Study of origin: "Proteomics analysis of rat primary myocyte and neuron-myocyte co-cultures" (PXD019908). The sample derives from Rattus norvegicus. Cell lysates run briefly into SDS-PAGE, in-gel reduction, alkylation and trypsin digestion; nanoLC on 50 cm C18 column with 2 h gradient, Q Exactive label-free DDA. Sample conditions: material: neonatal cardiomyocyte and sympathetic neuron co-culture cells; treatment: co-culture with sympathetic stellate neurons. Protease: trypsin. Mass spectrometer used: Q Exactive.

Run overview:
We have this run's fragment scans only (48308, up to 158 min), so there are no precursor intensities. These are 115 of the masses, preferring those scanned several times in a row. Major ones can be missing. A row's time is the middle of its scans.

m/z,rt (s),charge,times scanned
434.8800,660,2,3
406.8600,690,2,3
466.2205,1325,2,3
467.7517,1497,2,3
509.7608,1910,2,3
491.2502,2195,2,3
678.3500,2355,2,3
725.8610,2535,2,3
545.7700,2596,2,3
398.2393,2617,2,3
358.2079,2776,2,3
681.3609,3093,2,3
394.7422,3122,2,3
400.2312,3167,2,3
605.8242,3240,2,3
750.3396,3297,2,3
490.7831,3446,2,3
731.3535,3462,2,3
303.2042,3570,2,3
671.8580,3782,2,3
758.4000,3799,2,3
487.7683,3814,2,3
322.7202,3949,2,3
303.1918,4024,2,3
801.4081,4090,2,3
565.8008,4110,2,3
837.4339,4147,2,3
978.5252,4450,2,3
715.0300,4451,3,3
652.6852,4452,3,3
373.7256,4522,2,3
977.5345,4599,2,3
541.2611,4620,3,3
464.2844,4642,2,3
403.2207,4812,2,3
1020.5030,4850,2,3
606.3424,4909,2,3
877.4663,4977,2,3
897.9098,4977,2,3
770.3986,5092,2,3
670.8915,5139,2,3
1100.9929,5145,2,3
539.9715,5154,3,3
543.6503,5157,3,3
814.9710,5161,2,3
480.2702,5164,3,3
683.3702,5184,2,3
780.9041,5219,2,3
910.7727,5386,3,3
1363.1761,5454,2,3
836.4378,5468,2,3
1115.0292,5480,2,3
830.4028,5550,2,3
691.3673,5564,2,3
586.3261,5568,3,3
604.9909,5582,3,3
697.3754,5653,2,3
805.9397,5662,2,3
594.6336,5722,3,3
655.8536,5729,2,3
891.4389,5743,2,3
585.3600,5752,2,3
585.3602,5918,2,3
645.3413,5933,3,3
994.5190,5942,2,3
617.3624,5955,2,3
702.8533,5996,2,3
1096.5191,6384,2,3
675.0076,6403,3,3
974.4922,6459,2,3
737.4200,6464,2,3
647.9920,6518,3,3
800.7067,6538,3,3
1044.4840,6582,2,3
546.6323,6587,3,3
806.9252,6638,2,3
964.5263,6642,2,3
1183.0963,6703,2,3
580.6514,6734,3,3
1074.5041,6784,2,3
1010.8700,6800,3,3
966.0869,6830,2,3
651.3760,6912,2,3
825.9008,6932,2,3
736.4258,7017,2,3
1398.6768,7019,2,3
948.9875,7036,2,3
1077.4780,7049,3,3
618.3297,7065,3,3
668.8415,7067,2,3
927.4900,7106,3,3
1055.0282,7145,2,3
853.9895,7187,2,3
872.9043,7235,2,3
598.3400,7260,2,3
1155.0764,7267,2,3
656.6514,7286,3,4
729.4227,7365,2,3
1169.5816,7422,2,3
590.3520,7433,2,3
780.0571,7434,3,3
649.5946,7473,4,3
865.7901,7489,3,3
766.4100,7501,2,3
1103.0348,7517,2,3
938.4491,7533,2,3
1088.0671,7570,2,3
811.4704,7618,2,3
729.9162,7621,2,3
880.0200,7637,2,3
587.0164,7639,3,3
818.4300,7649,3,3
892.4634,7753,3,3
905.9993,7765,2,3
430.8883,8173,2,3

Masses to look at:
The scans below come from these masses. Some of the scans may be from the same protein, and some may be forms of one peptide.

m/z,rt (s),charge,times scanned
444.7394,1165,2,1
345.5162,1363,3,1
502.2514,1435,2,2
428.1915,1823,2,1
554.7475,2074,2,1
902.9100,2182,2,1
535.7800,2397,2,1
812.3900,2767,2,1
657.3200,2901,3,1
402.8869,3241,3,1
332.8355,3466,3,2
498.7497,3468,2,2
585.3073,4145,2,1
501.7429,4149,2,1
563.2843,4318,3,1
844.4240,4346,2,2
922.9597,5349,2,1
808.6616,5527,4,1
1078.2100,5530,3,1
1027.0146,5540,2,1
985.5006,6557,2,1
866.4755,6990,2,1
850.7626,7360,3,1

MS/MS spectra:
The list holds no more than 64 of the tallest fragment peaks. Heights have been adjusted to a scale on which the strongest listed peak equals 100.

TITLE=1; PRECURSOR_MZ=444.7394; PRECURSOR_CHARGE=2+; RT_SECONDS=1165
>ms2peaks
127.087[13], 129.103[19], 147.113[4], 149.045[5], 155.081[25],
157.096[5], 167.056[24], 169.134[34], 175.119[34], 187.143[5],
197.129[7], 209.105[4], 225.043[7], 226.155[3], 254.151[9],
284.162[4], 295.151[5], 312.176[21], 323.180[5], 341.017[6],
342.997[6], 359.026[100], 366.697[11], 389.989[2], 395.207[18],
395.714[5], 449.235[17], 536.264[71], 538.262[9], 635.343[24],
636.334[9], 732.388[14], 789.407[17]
Call: VGPVSHHR [90%]
From: Dolichyl-diphosphooligosaccharide--protein glycosyltransferase 48 kDa subunit (Ddost, Q641Y0)
Peak identities:
127.087 → internal GP-CO
129.103 → a2
155.081 → internal GP
157.096 → b2
169.134 → internal PV-CO
175.119 → y1
197.129 → internal PV
226.155 → a3
254.151 → b3
295.151 → y2-NH3
312.176 → y2
366.697 → y6++
395.207 → y7++
449.235 → y3
536.264 → y4
635.343 → y5
732.388 → y6
789.407 → y7

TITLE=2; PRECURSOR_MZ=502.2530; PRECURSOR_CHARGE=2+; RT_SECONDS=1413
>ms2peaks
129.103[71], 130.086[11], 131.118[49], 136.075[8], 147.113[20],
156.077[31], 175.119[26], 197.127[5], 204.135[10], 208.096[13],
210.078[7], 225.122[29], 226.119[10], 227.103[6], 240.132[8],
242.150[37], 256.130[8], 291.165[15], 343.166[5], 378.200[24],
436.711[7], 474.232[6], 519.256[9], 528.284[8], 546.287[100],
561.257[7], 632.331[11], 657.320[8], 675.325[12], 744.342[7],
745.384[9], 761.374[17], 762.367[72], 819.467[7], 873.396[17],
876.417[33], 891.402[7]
Call: LQSEPASSGK [90%]
From: Exosome RNA helicase MTR4 (Mtrex, A0A8I5ZXU0)
Peak identities:
129.103 → y1-H2O
130.086 → y1-NH3
147.113 → y1
204.135 → y2
225.122 → y5++
227.103 → internal EP
242.150 → b2
256.130 → internal PAS
291.165 → y3
378.200 → y4
436.711 → y9-H2O++
528.284 → y6-H2O
546.287 → y6
657.320 → y7-H2O
675.325 → y7
762.367 → y8
873.396 → y9-NH3

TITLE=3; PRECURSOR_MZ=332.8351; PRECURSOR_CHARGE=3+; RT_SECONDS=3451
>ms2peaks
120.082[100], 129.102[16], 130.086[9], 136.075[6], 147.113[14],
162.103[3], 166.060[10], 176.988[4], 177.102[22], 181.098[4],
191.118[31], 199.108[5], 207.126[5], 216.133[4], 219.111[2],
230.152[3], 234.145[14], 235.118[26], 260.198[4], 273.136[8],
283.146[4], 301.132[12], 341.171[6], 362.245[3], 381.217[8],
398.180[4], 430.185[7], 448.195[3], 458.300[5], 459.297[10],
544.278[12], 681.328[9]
Call: AFPHYFSK [99%]
From: Cytochrome b-c1 complex subunit 8 (Uqcrq, Q7TQ16)
Peak identities:
120.082 → imm F
129.102 → y1-H2O
130.086 → y1-NH3
136.075 → imm Y
147.113 → y1
191.118 → a2
207.126 → internal PH-CO
216.133 → y2-H2O
219.111 → b2
234.145 → y2
235.118 → internal PH
273.136 → internal HY-CO
301.132 → internal HY
341.171 → y5++
381.217 → y3
398.180 → internal PHY
448.195 → internal HYF
544.278 → y4
681.328 → y5

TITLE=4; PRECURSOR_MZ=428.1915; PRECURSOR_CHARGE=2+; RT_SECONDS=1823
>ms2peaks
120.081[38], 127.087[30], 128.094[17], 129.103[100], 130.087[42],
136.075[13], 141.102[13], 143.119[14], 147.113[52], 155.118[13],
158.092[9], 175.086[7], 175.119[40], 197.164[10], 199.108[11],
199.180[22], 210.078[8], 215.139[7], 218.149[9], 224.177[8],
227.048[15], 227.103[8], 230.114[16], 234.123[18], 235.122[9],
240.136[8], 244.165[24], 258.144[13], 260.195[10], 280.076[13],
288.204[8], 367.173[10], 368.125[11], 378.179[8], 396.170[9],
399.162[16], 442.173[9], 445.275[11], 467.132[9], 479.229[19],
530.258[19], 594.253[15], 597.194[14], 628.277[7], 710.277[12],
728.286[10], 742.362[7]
Call: unidentified

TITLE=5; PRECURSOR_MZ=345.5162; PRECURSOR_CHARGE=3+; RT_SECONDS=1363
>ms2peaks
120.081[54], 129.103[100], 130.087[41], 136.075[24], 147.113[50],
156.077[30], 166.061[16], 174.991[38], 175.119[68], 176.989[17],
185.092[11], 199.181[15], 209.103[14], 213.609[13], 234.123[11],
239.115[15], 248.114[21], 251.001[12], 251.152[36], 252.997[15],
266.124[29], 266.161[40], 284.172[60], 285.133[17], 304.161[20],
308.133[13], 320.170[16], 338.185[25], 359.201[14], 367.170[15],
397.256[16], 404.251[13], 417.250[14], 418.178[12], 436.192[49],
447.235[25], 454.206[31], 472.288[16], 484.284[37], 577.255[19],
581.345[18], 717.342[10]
Call: GAHTSPSLHK [99%]
From: NOC2-like nucleolar associated transcriptional repressor (Noc2l, E9PTF3)
Peak identities:
129.103 → y1-H2O
130.087 → y1-NH3
147.113 → y1
248.114 → b3-H2O
266.124 → b3
266.161 → y2-H2O
284.172 → y2
320.170 → internal SLH-H2O
338.185 → internal SLH
367.170 → b4
397.256 → y3
436.192 → b5-H2O
454.206 → b5
484.284 → y4
581.345 → y5

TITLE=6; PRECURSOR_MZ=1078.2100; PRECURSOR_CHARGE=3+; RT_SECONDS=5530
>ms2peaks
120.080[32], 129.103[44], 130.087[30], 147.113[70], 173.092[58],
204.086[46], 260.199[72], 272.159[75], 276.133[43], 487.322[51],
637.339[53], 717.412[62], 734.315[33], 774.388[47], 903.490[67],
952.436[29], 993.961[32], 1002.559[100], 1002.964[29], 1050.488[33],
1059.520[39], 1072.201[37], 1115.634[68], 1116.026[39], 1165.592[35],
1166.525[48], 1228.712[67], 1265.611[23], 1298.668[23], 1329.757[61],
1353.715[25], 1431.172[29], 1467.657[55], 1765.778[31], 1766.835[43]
Call: TAVIDHHNYDVSDLGQ(+0.98)HTLIVADTENLLK [90%]
From: Dolichyl-diphosphooligosaccharide--protein glycosyltransferase 48 kDa subunit (Ddost, Q641Y0)
Peak identities:
129.103 → y1-H2O
130.087 → y1-NH3
147.113 → y1
173.092 → b2
260.199 → y2
272.159 → b3
487.322 → y4
637.339 → b6
717.412 → y6
734.315 → b13++
774.388 → b7
903.490 → y8
952.436 → b17++
993.961 → b18-H2O++
1002.559 → y9
1002.964 → b18++
1050.488 → b19-H2O++
1072.201 → parent-H2O+++
1115.634 → y10
1116.026 → b20++
1165.592 → b21++
1166.525 → b10
1228.712 → y11
1265.611 → b11
1298.668 → y23++
1329.757 → y12
1467.657 → b13

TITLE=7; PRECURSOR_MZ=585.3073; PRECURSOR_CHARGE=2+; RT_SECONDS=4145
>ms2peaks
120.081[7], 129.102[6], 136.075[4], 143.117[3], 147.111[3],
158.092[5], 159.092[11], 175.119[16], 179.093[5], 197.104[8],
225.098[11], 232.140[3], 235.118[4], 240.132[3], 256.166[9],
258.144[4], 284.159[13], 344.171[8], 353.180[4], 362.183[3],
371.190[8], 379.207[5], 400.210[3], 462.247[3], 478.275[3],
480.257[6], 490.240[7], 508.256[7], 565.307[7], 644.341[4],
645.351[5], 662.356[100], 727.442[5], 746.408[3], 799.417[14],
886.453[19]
Call: (+42.01)-AGLSHPSVFGR [99%]
From: N(G),N(G)-dimethylarginine dimethylaminohydrolase 1 (Ddah1, O08557)
Peak identities:
120.081 → imm F
158.092 → y1-NH3
175.119 → y1
197.104 → internal SH-CO
225.098 → internal SH
232.140 → y2
235.118 → internal HP
240.132 → internal GLS-H2O
256.166 → a3
258.144 → internal GLS
284.159 → b3
353.180 → b4-H2O
362.183 → y3-NH3
371.190 → b4
379.207 → y3
400.210 → y7++
478.275 → y4
480.257 → a5
490.240 → b5-H2O
508.256 → b5
565.307 → y5
644.341 → y6-H2O
662.356 → y6
799.417 → y7
886.453 → y8

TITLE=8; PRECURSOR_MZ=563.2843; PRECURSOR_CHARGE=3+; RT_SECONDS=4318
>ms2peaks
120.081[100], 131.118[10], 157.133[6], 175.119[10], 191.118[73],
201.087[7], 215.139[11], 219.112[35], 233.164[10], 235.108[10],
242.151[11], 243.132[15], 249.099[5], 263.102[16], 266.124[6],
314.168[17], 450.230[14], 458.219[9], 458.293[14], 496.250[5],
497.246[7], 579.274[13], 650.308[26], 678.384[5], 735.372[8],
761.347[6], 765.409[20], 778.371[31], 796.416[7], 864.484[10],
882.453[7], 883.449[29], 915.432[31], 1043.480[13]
Call: AFLEALQHQAETSSR [99%]
From: Heat shock protein 75 kDa, mitochondrial (Trap1, Q5XHZ0)
Peak identities:
120.081 → imm F
175.119 → y1
191.118 → a2
201.087 → internal EA
215.139 → internal LE-CO
219.112 → b2
242.151 → internal LQ
243.132 → internal LE
266.124 → internal QH
450.230 → y4
458.219 → y8++
579.274 → y5
650.308 → y6
735.372 → y13++
761.347 → y7-NH3
778.371 → y7
915.432 → y8
1043.480 → y9

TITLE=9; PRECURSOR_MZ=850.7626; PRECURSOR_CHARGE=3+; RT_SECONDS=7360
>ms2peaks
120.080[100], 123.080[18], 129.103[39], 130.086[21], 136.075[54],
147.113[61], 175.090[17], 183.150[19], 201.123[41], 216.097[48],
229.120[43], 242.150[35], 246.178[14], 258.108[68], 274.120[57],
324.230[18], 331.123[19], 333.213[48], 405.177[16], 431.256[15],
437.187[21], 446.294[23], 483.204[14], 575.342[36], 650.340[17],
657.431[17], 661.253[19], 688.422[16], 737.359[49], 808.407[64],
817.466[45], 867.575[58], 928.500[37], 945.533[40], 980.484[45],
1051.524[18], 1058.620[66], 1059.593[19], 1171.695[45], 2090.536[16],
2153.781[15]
Call: AMSQDGASQFQEVILQELELSVK [99%]
From: UTP--glucose-1-phosphate uridylyltransferase (Ugp2, A0A9K3Y8H8)
Peak identities:
120.080 → imm F
129.103 → y1-H2O
130.086 → y1-NH3
147.113 → y1
175.090 → a2
201.123 → internal LS
216.097 → internal SQ
229.120 → internal EV
242.150 → internal LQ
246.178 → y2
258.108 → internal QE
331.123 → internal SQD
333.213 → y3
405.177 → internal FQE
446.294 → y4
575.342 → y5
661.253 → b7
688.422 → y6
817.466 → y7
928.500 → y8-NH3
945.533 → y8
1058.620 → y9
1171.695 → y10

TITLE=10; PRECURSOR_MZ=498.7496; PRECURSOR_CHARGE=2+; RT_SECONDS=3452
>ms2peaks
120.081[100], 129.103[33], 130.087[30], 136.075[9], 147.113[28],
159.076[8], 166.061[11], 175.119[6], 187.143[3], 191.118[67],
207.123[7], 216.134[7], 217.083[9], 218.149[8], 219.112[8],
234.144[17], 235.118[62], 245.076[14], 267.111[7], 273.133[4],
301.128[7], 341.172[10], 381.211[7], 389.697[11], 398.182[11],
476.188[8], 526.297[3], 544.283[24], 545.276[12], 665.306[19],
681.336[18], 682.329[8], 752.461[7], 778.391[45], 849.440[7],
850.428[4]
Same neutral mass as scan 3, in a different charge state and at about the same time. Shared peaks include that scan's b2, y1, y2, y3, y4, y5 and y5++.
Call: AFPHYFSK [99%]
From: Cytochrome b-c1 complex subunit 8 (Uqcrq, Q7TQ16)
Peak identities:
120.081 → imm F
129.103 → y1-H2O
130.087 → y1-NH3
136.075 → imm Y
147.113 → y1
191.118 → a2
207.123 → internal PH-CO
216.134 → y2-H2O
219.112 → b2
234.144 → y2
235.118 → internal PH
273.133 → internal HY-CO
301.128 → internal HY
341.172 → y5++
381.211 → y3
389.697 → y6++
398.182 → internal PHY
544.283 → y4
681.336 → y5
778.391 → y6

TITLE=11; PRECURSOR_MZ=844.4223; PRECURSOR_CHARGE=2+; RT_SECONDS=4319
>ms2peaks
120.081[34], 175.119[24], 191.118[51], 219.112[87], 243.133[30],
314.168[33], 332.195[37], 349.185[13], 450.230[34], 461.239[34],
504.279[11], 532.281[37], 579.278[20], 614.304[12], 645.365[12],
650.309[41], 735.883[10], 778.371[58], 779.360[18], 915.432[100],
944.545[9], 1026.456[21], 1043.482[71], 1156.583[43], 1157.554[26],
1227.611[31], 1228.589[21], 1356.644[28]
The same neutral mass as scan 8, in a different charge state and at about the same time. The peaks in common include that scan's b2, y1, y4, y5, y6, y7, y8 and y9.
Call: AFLEALQHQAETSSR [99%]
From: Heat shock protein 75 kDa, mitochondrial (Trap1, Q5XHZ0)
Peak identities:
120.081 → imm F
175.119 → y1
191.118 → a2
219.112 → b2
243.133 → internal LE
332.195 → b3
349.185 → y3
450.230 → y4
461.239 → b4
504.279 → a5
532.281 → b5
579.278 → y5
614.304 → y11++
645.365 → b6
650.309 → y6
778.371 → y7
915.432 → y8
1026.456 → y9-NH3
1043.482 → y9
1156.583 → y10
1227.611 → y11
1356.644 → y12

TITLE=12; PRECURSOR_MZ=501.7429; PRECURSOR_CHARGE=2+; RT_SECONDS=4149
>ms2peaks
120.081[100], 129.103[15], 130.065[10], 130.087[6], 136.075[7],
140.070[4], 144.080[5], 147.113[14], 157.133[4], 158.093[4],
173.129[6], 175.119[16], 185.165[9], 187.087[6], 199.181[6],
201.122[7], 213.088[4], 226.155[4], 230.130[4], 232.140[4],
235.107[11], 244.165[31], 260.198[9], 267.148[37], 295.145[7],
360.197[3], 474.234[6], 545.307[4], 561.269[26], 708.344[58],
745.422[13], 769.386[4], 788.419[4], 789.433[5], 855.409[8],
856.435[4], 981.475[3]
Call: FFFSNQGR [99%]
From: Complex I intermediate-associated protein 30, mitochondrial (Ndufaf1, A6HPG9)
Peak identities:
120.081 → imm F
158.093 → y1-NH3
175.119 → y1
232.140 → y2
235.107 → internal FS
267.148 → a2
295.145 → b2
360.197 → y3
474.234 → y4
561.269 → y5
708.344 → y6
855.409 → y7

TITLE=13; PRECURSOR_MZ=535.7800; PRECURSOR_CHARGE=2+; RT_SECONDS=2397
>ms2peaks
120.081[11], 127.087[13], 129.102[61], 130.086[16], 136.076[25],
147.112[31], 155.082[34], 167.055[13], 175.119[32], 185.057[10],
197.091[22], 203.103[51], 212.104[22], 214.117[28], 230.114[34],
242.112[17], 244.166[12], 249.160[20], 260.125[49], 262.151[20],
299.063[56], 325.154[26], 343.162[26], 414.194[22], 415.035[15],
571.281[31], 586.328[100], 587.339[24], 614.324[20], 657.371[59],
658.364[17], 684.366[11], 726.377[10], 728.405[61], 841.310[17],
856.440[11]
Call: (+42.01)-ATQAAPASGVR [90%]
From: Protein YIPF3 (Yipf3, Q6TUD4)
Peak identities:
175.119 → y1
197.091 → b2-H2O
325.154 → b3-H2O
343.162 → b3
414.194 → b4
586.328 → y6
657.371 → y7
728.405 → y8

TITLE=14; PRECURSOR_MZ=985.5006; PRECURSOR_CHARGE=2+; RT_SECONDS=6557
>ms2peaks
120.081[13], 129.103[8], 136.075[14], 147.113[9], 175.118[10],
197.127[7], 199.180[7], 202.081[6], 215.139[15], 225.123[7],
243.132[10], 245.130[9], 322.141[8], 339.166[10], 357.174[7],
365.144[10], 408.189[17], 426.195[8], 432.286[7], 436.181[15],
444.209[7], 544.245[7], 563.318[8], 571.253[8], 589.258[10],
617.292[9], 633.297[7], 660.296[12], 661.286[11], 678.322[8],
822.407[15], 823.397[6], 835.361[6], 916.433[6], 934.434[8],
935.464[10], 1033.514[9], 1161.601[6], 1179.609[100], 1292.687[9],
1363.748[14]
Call: ELNSYAIPFLGSDMSVVK [99%]
From: Saccharopine dehydrogenase-like oxidoreductase (Sccpdh, Q6AY30)
Peak identities:
120.081 → imm F
129.103 → y1-H2O
136.075 → imm Y
147.113 → y1
202.081 → internal NS
215.139 → a2
225.123 → b2-H2O
243.132 → b2
245.130 → internal PF
322.141 → internal SYA
339.166 → b3-H2O
357.174 → b3
365.144 → internal NSY
426.195 → b4-H2O
432.286 → y4
436.181 → internal NSYA
444.209 → b4
563.318 → y5
589.258 → b5-H2O
617.292 → internal PFLGSD
660.296 → b6-H2O
661.286 → b6-NH3
678.322 → b6
822.407 → y8
1161.601 → y11-H2O
1179.609 → y11
1292.687 → y12
1363.748 → y13

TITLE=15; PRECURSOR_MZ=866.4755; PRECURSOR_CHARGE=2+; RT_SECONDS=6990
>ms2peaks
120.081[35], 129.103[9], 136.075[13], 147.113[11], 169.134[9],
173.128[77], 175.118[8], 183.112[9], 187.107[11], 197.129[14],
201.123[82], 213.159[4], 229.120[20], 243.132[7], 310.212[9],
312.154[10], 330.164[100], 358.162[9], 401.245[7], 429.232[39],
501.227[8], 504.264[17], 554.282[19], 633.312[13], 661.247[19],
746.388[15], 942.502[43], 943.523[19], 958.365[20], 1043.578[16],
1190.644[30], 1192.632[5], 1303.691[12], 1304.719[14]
Call: SLEVIFTPVIEDIEK [99%]
From: Vascular cell adhesion protein 1 (Vcam1, P29534)
Peak identities:
120.081 → imm F
129.103 → y1-H2O
147.113 → y1
169.134 → internal PV-CO
173.128 → a2
183.112 → b2-H2O
197.129 → internal PV
201.123 → b2
213.159 → internal VI
243.132 → internal LE
310.212 → internal PVI
312.154 → b3-H2O
330.164 → b3
358.162 → internal IED
429.232 → b4
504.264 → y4
554.282 → internal PVIED
633.312 → y5
746.388 → y6
942.502 → y8
1043.578 → y9
1190.644 → y10
1303.691 → y11

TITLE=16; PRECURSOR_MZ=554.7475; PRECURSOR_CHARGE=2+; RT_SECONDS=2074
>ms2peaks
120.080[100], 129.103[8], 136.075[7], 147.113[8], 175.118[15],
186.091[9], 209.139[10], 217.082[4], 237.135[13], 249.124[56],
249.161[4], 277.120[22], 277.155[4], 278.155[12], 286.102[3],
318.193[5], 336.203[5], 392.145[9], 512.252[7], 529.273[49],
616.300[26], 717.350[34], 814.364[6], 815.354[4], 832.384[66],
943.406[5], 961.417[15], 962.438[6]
Call: FEDTSPAGER [99%]
From: Heat shock protein 75 kDa, mitochondrial (Trap1, Q5XHZ0)
Peak identities:
120.080 → imm F
175.118 → y1
217.082 → internal DT
249.124 → a2
277.120 → b2
392.145 → b3
512.252 → y5-NH3
529.273 → y5
616.300 → y6
717.350 → y7
814.364 → y8-H2O
815.354 → y8-NH3
832.384 → y8
943.406 → y9-H2O
961.417 → y9

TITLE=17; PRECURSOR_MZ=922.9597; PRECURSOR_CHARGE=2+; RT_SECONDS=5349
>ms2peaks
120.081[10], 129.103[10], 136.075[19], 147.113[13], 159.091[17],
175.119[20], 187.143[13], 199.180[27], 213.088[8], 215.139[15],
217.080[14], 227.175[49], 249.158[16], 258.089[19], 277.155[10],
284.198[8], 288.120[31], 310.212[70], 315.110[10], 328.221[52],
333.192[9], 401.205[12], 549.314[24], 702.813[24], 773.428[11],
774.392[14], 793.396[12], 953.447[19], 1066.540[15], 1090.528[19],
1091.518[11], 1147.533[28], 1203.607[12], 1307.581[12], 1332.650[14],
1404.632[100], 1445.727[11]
Call: LLTLPC(+57.02)GPAEEDFVQR [99%]
From: Small ribosomal subunit protein uS9m (Mrps9, A6INQ7)
Peak identities:
120.081 → imm F
175.119 → y1
187.143 → internal LT-CO
199.180 → a2
215.139 → internal LT
227.175 → b2
258.089 → internal PC(+57.02)
310.212 → b3-H2O
315.110 → internal PC(+57.02)G
328.221 → b3
549.314 → y4
702.813 → y12++
793.396 → y6
1090.528 → y9
1147.533 → y10
1307.581 → y11
1404.632 → y12

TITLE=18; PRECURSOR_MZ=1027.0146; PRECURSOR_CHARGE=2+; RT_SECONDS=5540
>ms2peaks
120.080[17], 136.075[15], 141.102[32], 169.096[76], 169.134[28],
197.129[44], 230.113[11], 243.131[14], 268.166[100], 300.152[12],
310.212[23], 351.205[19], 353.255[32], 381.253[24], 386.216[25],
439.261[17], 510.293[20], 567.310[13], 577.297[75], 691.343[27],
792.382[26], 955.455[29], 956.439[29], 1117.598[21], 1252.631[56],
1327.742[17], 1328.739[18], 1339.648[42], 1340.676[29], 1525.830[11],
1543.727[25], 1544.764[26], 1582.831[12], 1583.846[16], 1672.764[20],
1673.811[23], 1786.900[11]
Call: APVIEGFSPTVYTNPEGFK [99%]
From: HIG1 domain family, member 2A (Higd2a, F7FGX2)
Peak identities:
120.080 → imm F
136.075 → imm Y
141.102 → a2
169.096 → b2
169.134 → internal PV-CO
197.129 → internal PV
268.166 → b3
310.212 → internal PVI
351.205 → y3
353.255 → a4
381.253 → b4
510.293 → b5
567.310 → b6
577.297 → y5
691.343 → y6
792.382 → y7
955.455 → y8
1252.631 → y11
1339.648 → y12
1543.727 → y14
1672.764 → y15

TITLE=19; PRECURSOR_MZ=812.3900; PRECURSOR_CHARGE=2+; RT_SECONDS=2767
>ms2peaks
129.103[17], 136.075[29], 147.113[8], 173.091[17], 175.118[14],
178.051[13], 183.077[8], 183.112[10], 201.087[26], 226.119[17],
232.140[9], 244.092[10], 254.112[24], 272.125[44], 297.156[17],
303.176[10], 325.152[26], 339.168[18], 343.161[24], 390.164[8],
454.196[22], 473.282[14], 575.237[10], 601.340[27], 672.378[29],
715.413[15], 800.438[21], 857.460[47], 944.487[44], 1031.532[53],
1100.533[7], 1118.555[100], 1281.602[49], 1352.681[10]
Call: EAAAYSSSGGAAGAGLAGR [99%]
From: Transcription factor GATA-4 (Gata4, P46152)
Peak identities:
136.075 → imm Y
173.091 → a2
175.118 → y1
183.077 → b2-H2O
201.087 → b2
232.140 → y2
254.112 → b3-H2O
272.125 → b3
303.176 → y3
325.152 → b4-H2O
343.161 → b4
473.282 → y5
575.237 → b6-H2O
601.340 → y7
672.378 → y8
800.438 → y10
857.460 → y11
944.487 → y12
1031.532 → y13
1100.533 → y14-H2O
1118.555 → y14
1281.602 → y15

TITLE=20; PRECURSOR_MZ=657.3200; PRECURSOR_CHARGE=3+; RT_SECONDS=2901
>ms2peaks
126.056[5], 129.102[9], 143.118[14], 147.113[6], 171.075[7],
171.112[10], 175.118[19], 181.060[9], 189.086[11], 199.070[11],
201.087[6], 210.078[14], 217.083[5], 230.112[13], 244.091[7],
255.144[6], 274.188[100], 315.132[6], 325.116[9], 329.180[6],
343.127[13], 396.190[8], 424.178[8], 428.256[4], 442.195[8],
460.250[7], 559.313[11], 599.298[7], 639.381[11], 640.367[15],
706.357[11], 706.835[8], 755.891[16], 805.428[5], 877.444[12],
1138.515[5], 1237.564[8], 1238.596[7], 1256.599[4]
Call: ESGSVVVDREESHVADVR [99%]
From: MIA SH3 domain ER export factor 3 (Mia3, A0ABK0LMS4)
Peak identities:
143.118 → internal VA-CO
171.112 → internal VA
175.118 → y1
189.086 → a2
199.070 → b2-H2O
217.083 → b2
274.188 → y2
343.127 → b4-H2O
442.195 → b5-H2O
460.250 → y4
559.313 → y5
599.298 → y10++
706.357 → y12++
755.891 → y13++
805.428 → y14++
877.444 → y16++
1256.599 → b12-H2O

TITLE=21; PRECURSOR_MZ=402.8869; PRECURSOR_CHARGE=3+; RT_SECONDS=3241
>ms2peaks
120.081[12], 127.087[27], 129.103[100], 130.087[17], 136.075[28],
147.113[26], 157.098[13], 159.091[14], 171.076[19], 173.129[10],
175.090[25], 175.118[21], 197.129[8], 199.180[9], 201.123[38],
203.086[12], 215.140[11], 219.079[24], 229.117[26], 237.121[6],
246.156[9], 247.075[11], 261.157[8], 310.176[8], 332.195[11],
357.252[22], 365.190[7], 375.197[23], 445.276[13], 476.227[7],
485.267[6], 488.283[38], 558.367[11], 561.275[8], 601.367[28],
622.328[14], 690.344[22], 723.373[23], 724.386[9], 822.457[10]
Call: KEYLQGLEAR [75%]
From: Activating transcription factor 6 beta (Atf6b, F7ERH6), if the peptide is right
Peak identities:
136.075 → imm Y
175.118 → y1
246.156 → y2
375.197 → y3
488.283 → y4

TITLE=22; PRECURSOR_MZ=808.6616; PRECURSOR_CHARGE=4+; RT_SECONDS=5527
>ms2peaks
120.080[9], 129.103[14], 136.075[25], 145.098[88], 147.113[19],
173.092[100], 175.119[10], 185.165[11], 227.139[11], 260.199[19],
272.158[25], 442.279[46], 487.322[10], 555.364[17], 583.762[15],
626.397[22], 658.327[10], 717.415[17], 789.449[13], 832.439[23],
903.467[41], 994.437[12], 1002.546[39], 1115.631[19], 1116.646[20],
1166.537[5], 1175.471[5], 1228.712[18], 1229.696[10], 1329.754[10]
Relative to scan 6, the neutral mass is about 0.99 Da lighter. Shared peaks include scan 6's y1, y2, y4, y6, y9, y10, y11 and y12.
Call: TAVIDHHNYDVSDLGQHTLIVADTENLLK [90%]
From: Dolichyl-diphosphooligosaccharide--protein glycosyltransferase 48 kDa subunit (Ddost, Q641Y0)
Peak identities:
129.103 → y1-H2O
136.075 → imm Y
145.098 → a2
147.113 → y1
173.092 → b2
260.199 → y2
272.158 → b3
487.322 → y4
583.762 → b10++
717.415 → y6
832.439 → y7
903.467 → y8
1002.546 → y9
1115.631 → y10
1166.537 → b10
1228.712 → y11
1329.754 → y12

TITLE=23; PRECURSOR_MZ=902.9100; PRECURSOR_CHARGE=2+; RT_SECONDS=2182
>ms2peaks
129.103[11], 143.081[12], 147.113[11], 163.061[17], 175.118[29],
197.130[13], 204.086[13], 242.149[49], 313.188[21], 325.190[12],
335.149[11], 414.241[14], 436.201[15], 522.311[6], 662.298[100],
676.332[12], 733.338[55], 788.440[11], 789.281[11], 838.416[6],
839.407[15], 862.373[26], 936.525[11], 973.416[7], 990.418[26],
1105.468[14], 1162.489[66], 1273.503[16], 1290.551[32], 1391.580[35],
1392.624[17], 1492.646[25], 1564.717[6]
Call: AAVATTQGDQEAPETC(+57.02)R [99%]
From: NOC2-like nucleolar associated transcriptional repressor (Noc2l, E9PTF3)
Peak identities:
143.081 → b2
175.118 → y1
242.149 → b3
313.188 → b4
335.149 → y2
414.241 → b5
436.201 → y3
662.298 → y5
733.338 → y6
862.373 → y7
973.416 → y8-NH3
990.418 → y8
1105.468 → y9
1162.489 → y10
1273.503 → y11-NH3
1290.551 → y11
1391.580 → y12
1492.646 → y13

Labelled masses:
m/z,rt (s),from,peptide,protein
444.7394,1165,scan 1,VGPVSHHR,Ddost
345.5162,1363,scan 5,GAHTSPSLHK,Noc2l
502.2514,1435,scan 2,LQSEPASSGK,Mtrex
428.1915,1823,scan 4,no label,-
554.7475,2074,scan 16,FEDTSPAGER,Trap1
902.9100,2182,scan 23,AAVATTQGDQEAPETC(+57.02)R,Noc2l
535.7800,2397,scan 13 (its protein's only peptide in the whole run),(+42.01)-ATQAAPASGVR,Yipf3 (rests on one peptide)
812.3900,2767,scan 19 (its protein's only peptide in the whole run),EAAAYSSSGGAAGAGLAGR,Gata4 (rests on one peptide)
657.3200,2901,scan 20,ESGSVVVDREESHVADVR,Mia3
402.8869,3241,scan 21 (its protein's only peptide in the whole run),KEYLQGLEAR (uncertain),"Atf6b, if the peptide is right (rests on one peptide)"
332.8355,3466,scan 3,AFPHYFSK,Uqcrq
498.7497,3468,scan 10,AFPHYFSK,Uqcrq
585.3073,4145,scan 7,(+42.01)-AGLSHPSVFGR,Ddah1
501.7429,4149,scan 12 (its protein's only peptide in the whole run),FFFSNQGR,Ndufaf1 (rests on one peptide)
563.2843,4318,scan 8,AFLEALQHQAETSSR,Trap1
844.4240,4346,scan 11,AFLEALQHQAETSSR,Trap1
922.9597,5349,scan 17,LLTLPC(+57.02)GPAEEDFVQR,Mrps9
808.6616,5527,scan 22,TAVIDHHNYDVSDLGQHTLIVADTENLLK,Ddost
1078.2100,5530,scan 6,TAVIDHHNYDVSDLGQ(+0.98)HTLIVADTENLLK,Ddost
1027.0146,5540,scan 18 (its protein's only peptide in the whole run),APVIEGFSPTVYTNPEGFK,Higd2a (rests on one peptide)
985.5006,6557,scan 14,ELNSYAIPFLGSDMSVVK,Sccpdh
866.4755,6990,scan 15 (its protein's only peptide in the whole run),SLEVIFTPVIEDIEK,Vcam1 (rests on one peptide)
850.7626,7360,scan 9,AMSQDGASQFQEVILQELELSVK,Ugp2

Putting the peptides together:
- Scans 1, 6 and 22: 2 peptides of Dolichyl-diphosphooligosaccharide--protein glycosyltransferase 48 kDa subunit (Ddost, Q641Y0). These scans cover residues 139-167 and 293-300 of its 441 residues.
- Scans 5 and 23: 2 peptides of NOC2-like nucleolar associated transcriptional repressor (Noc2l, E9PTF3). These scans cover residues 56-65 and 180-196 of its 748 residues.
- Scans 8, 11 and 16: 2 peptides of Heat shock protein 75 kDa, mitochondrial (Trap1, Q5XHZ0). These scans cover residues 184-198 and 566-575 of its 706 residues.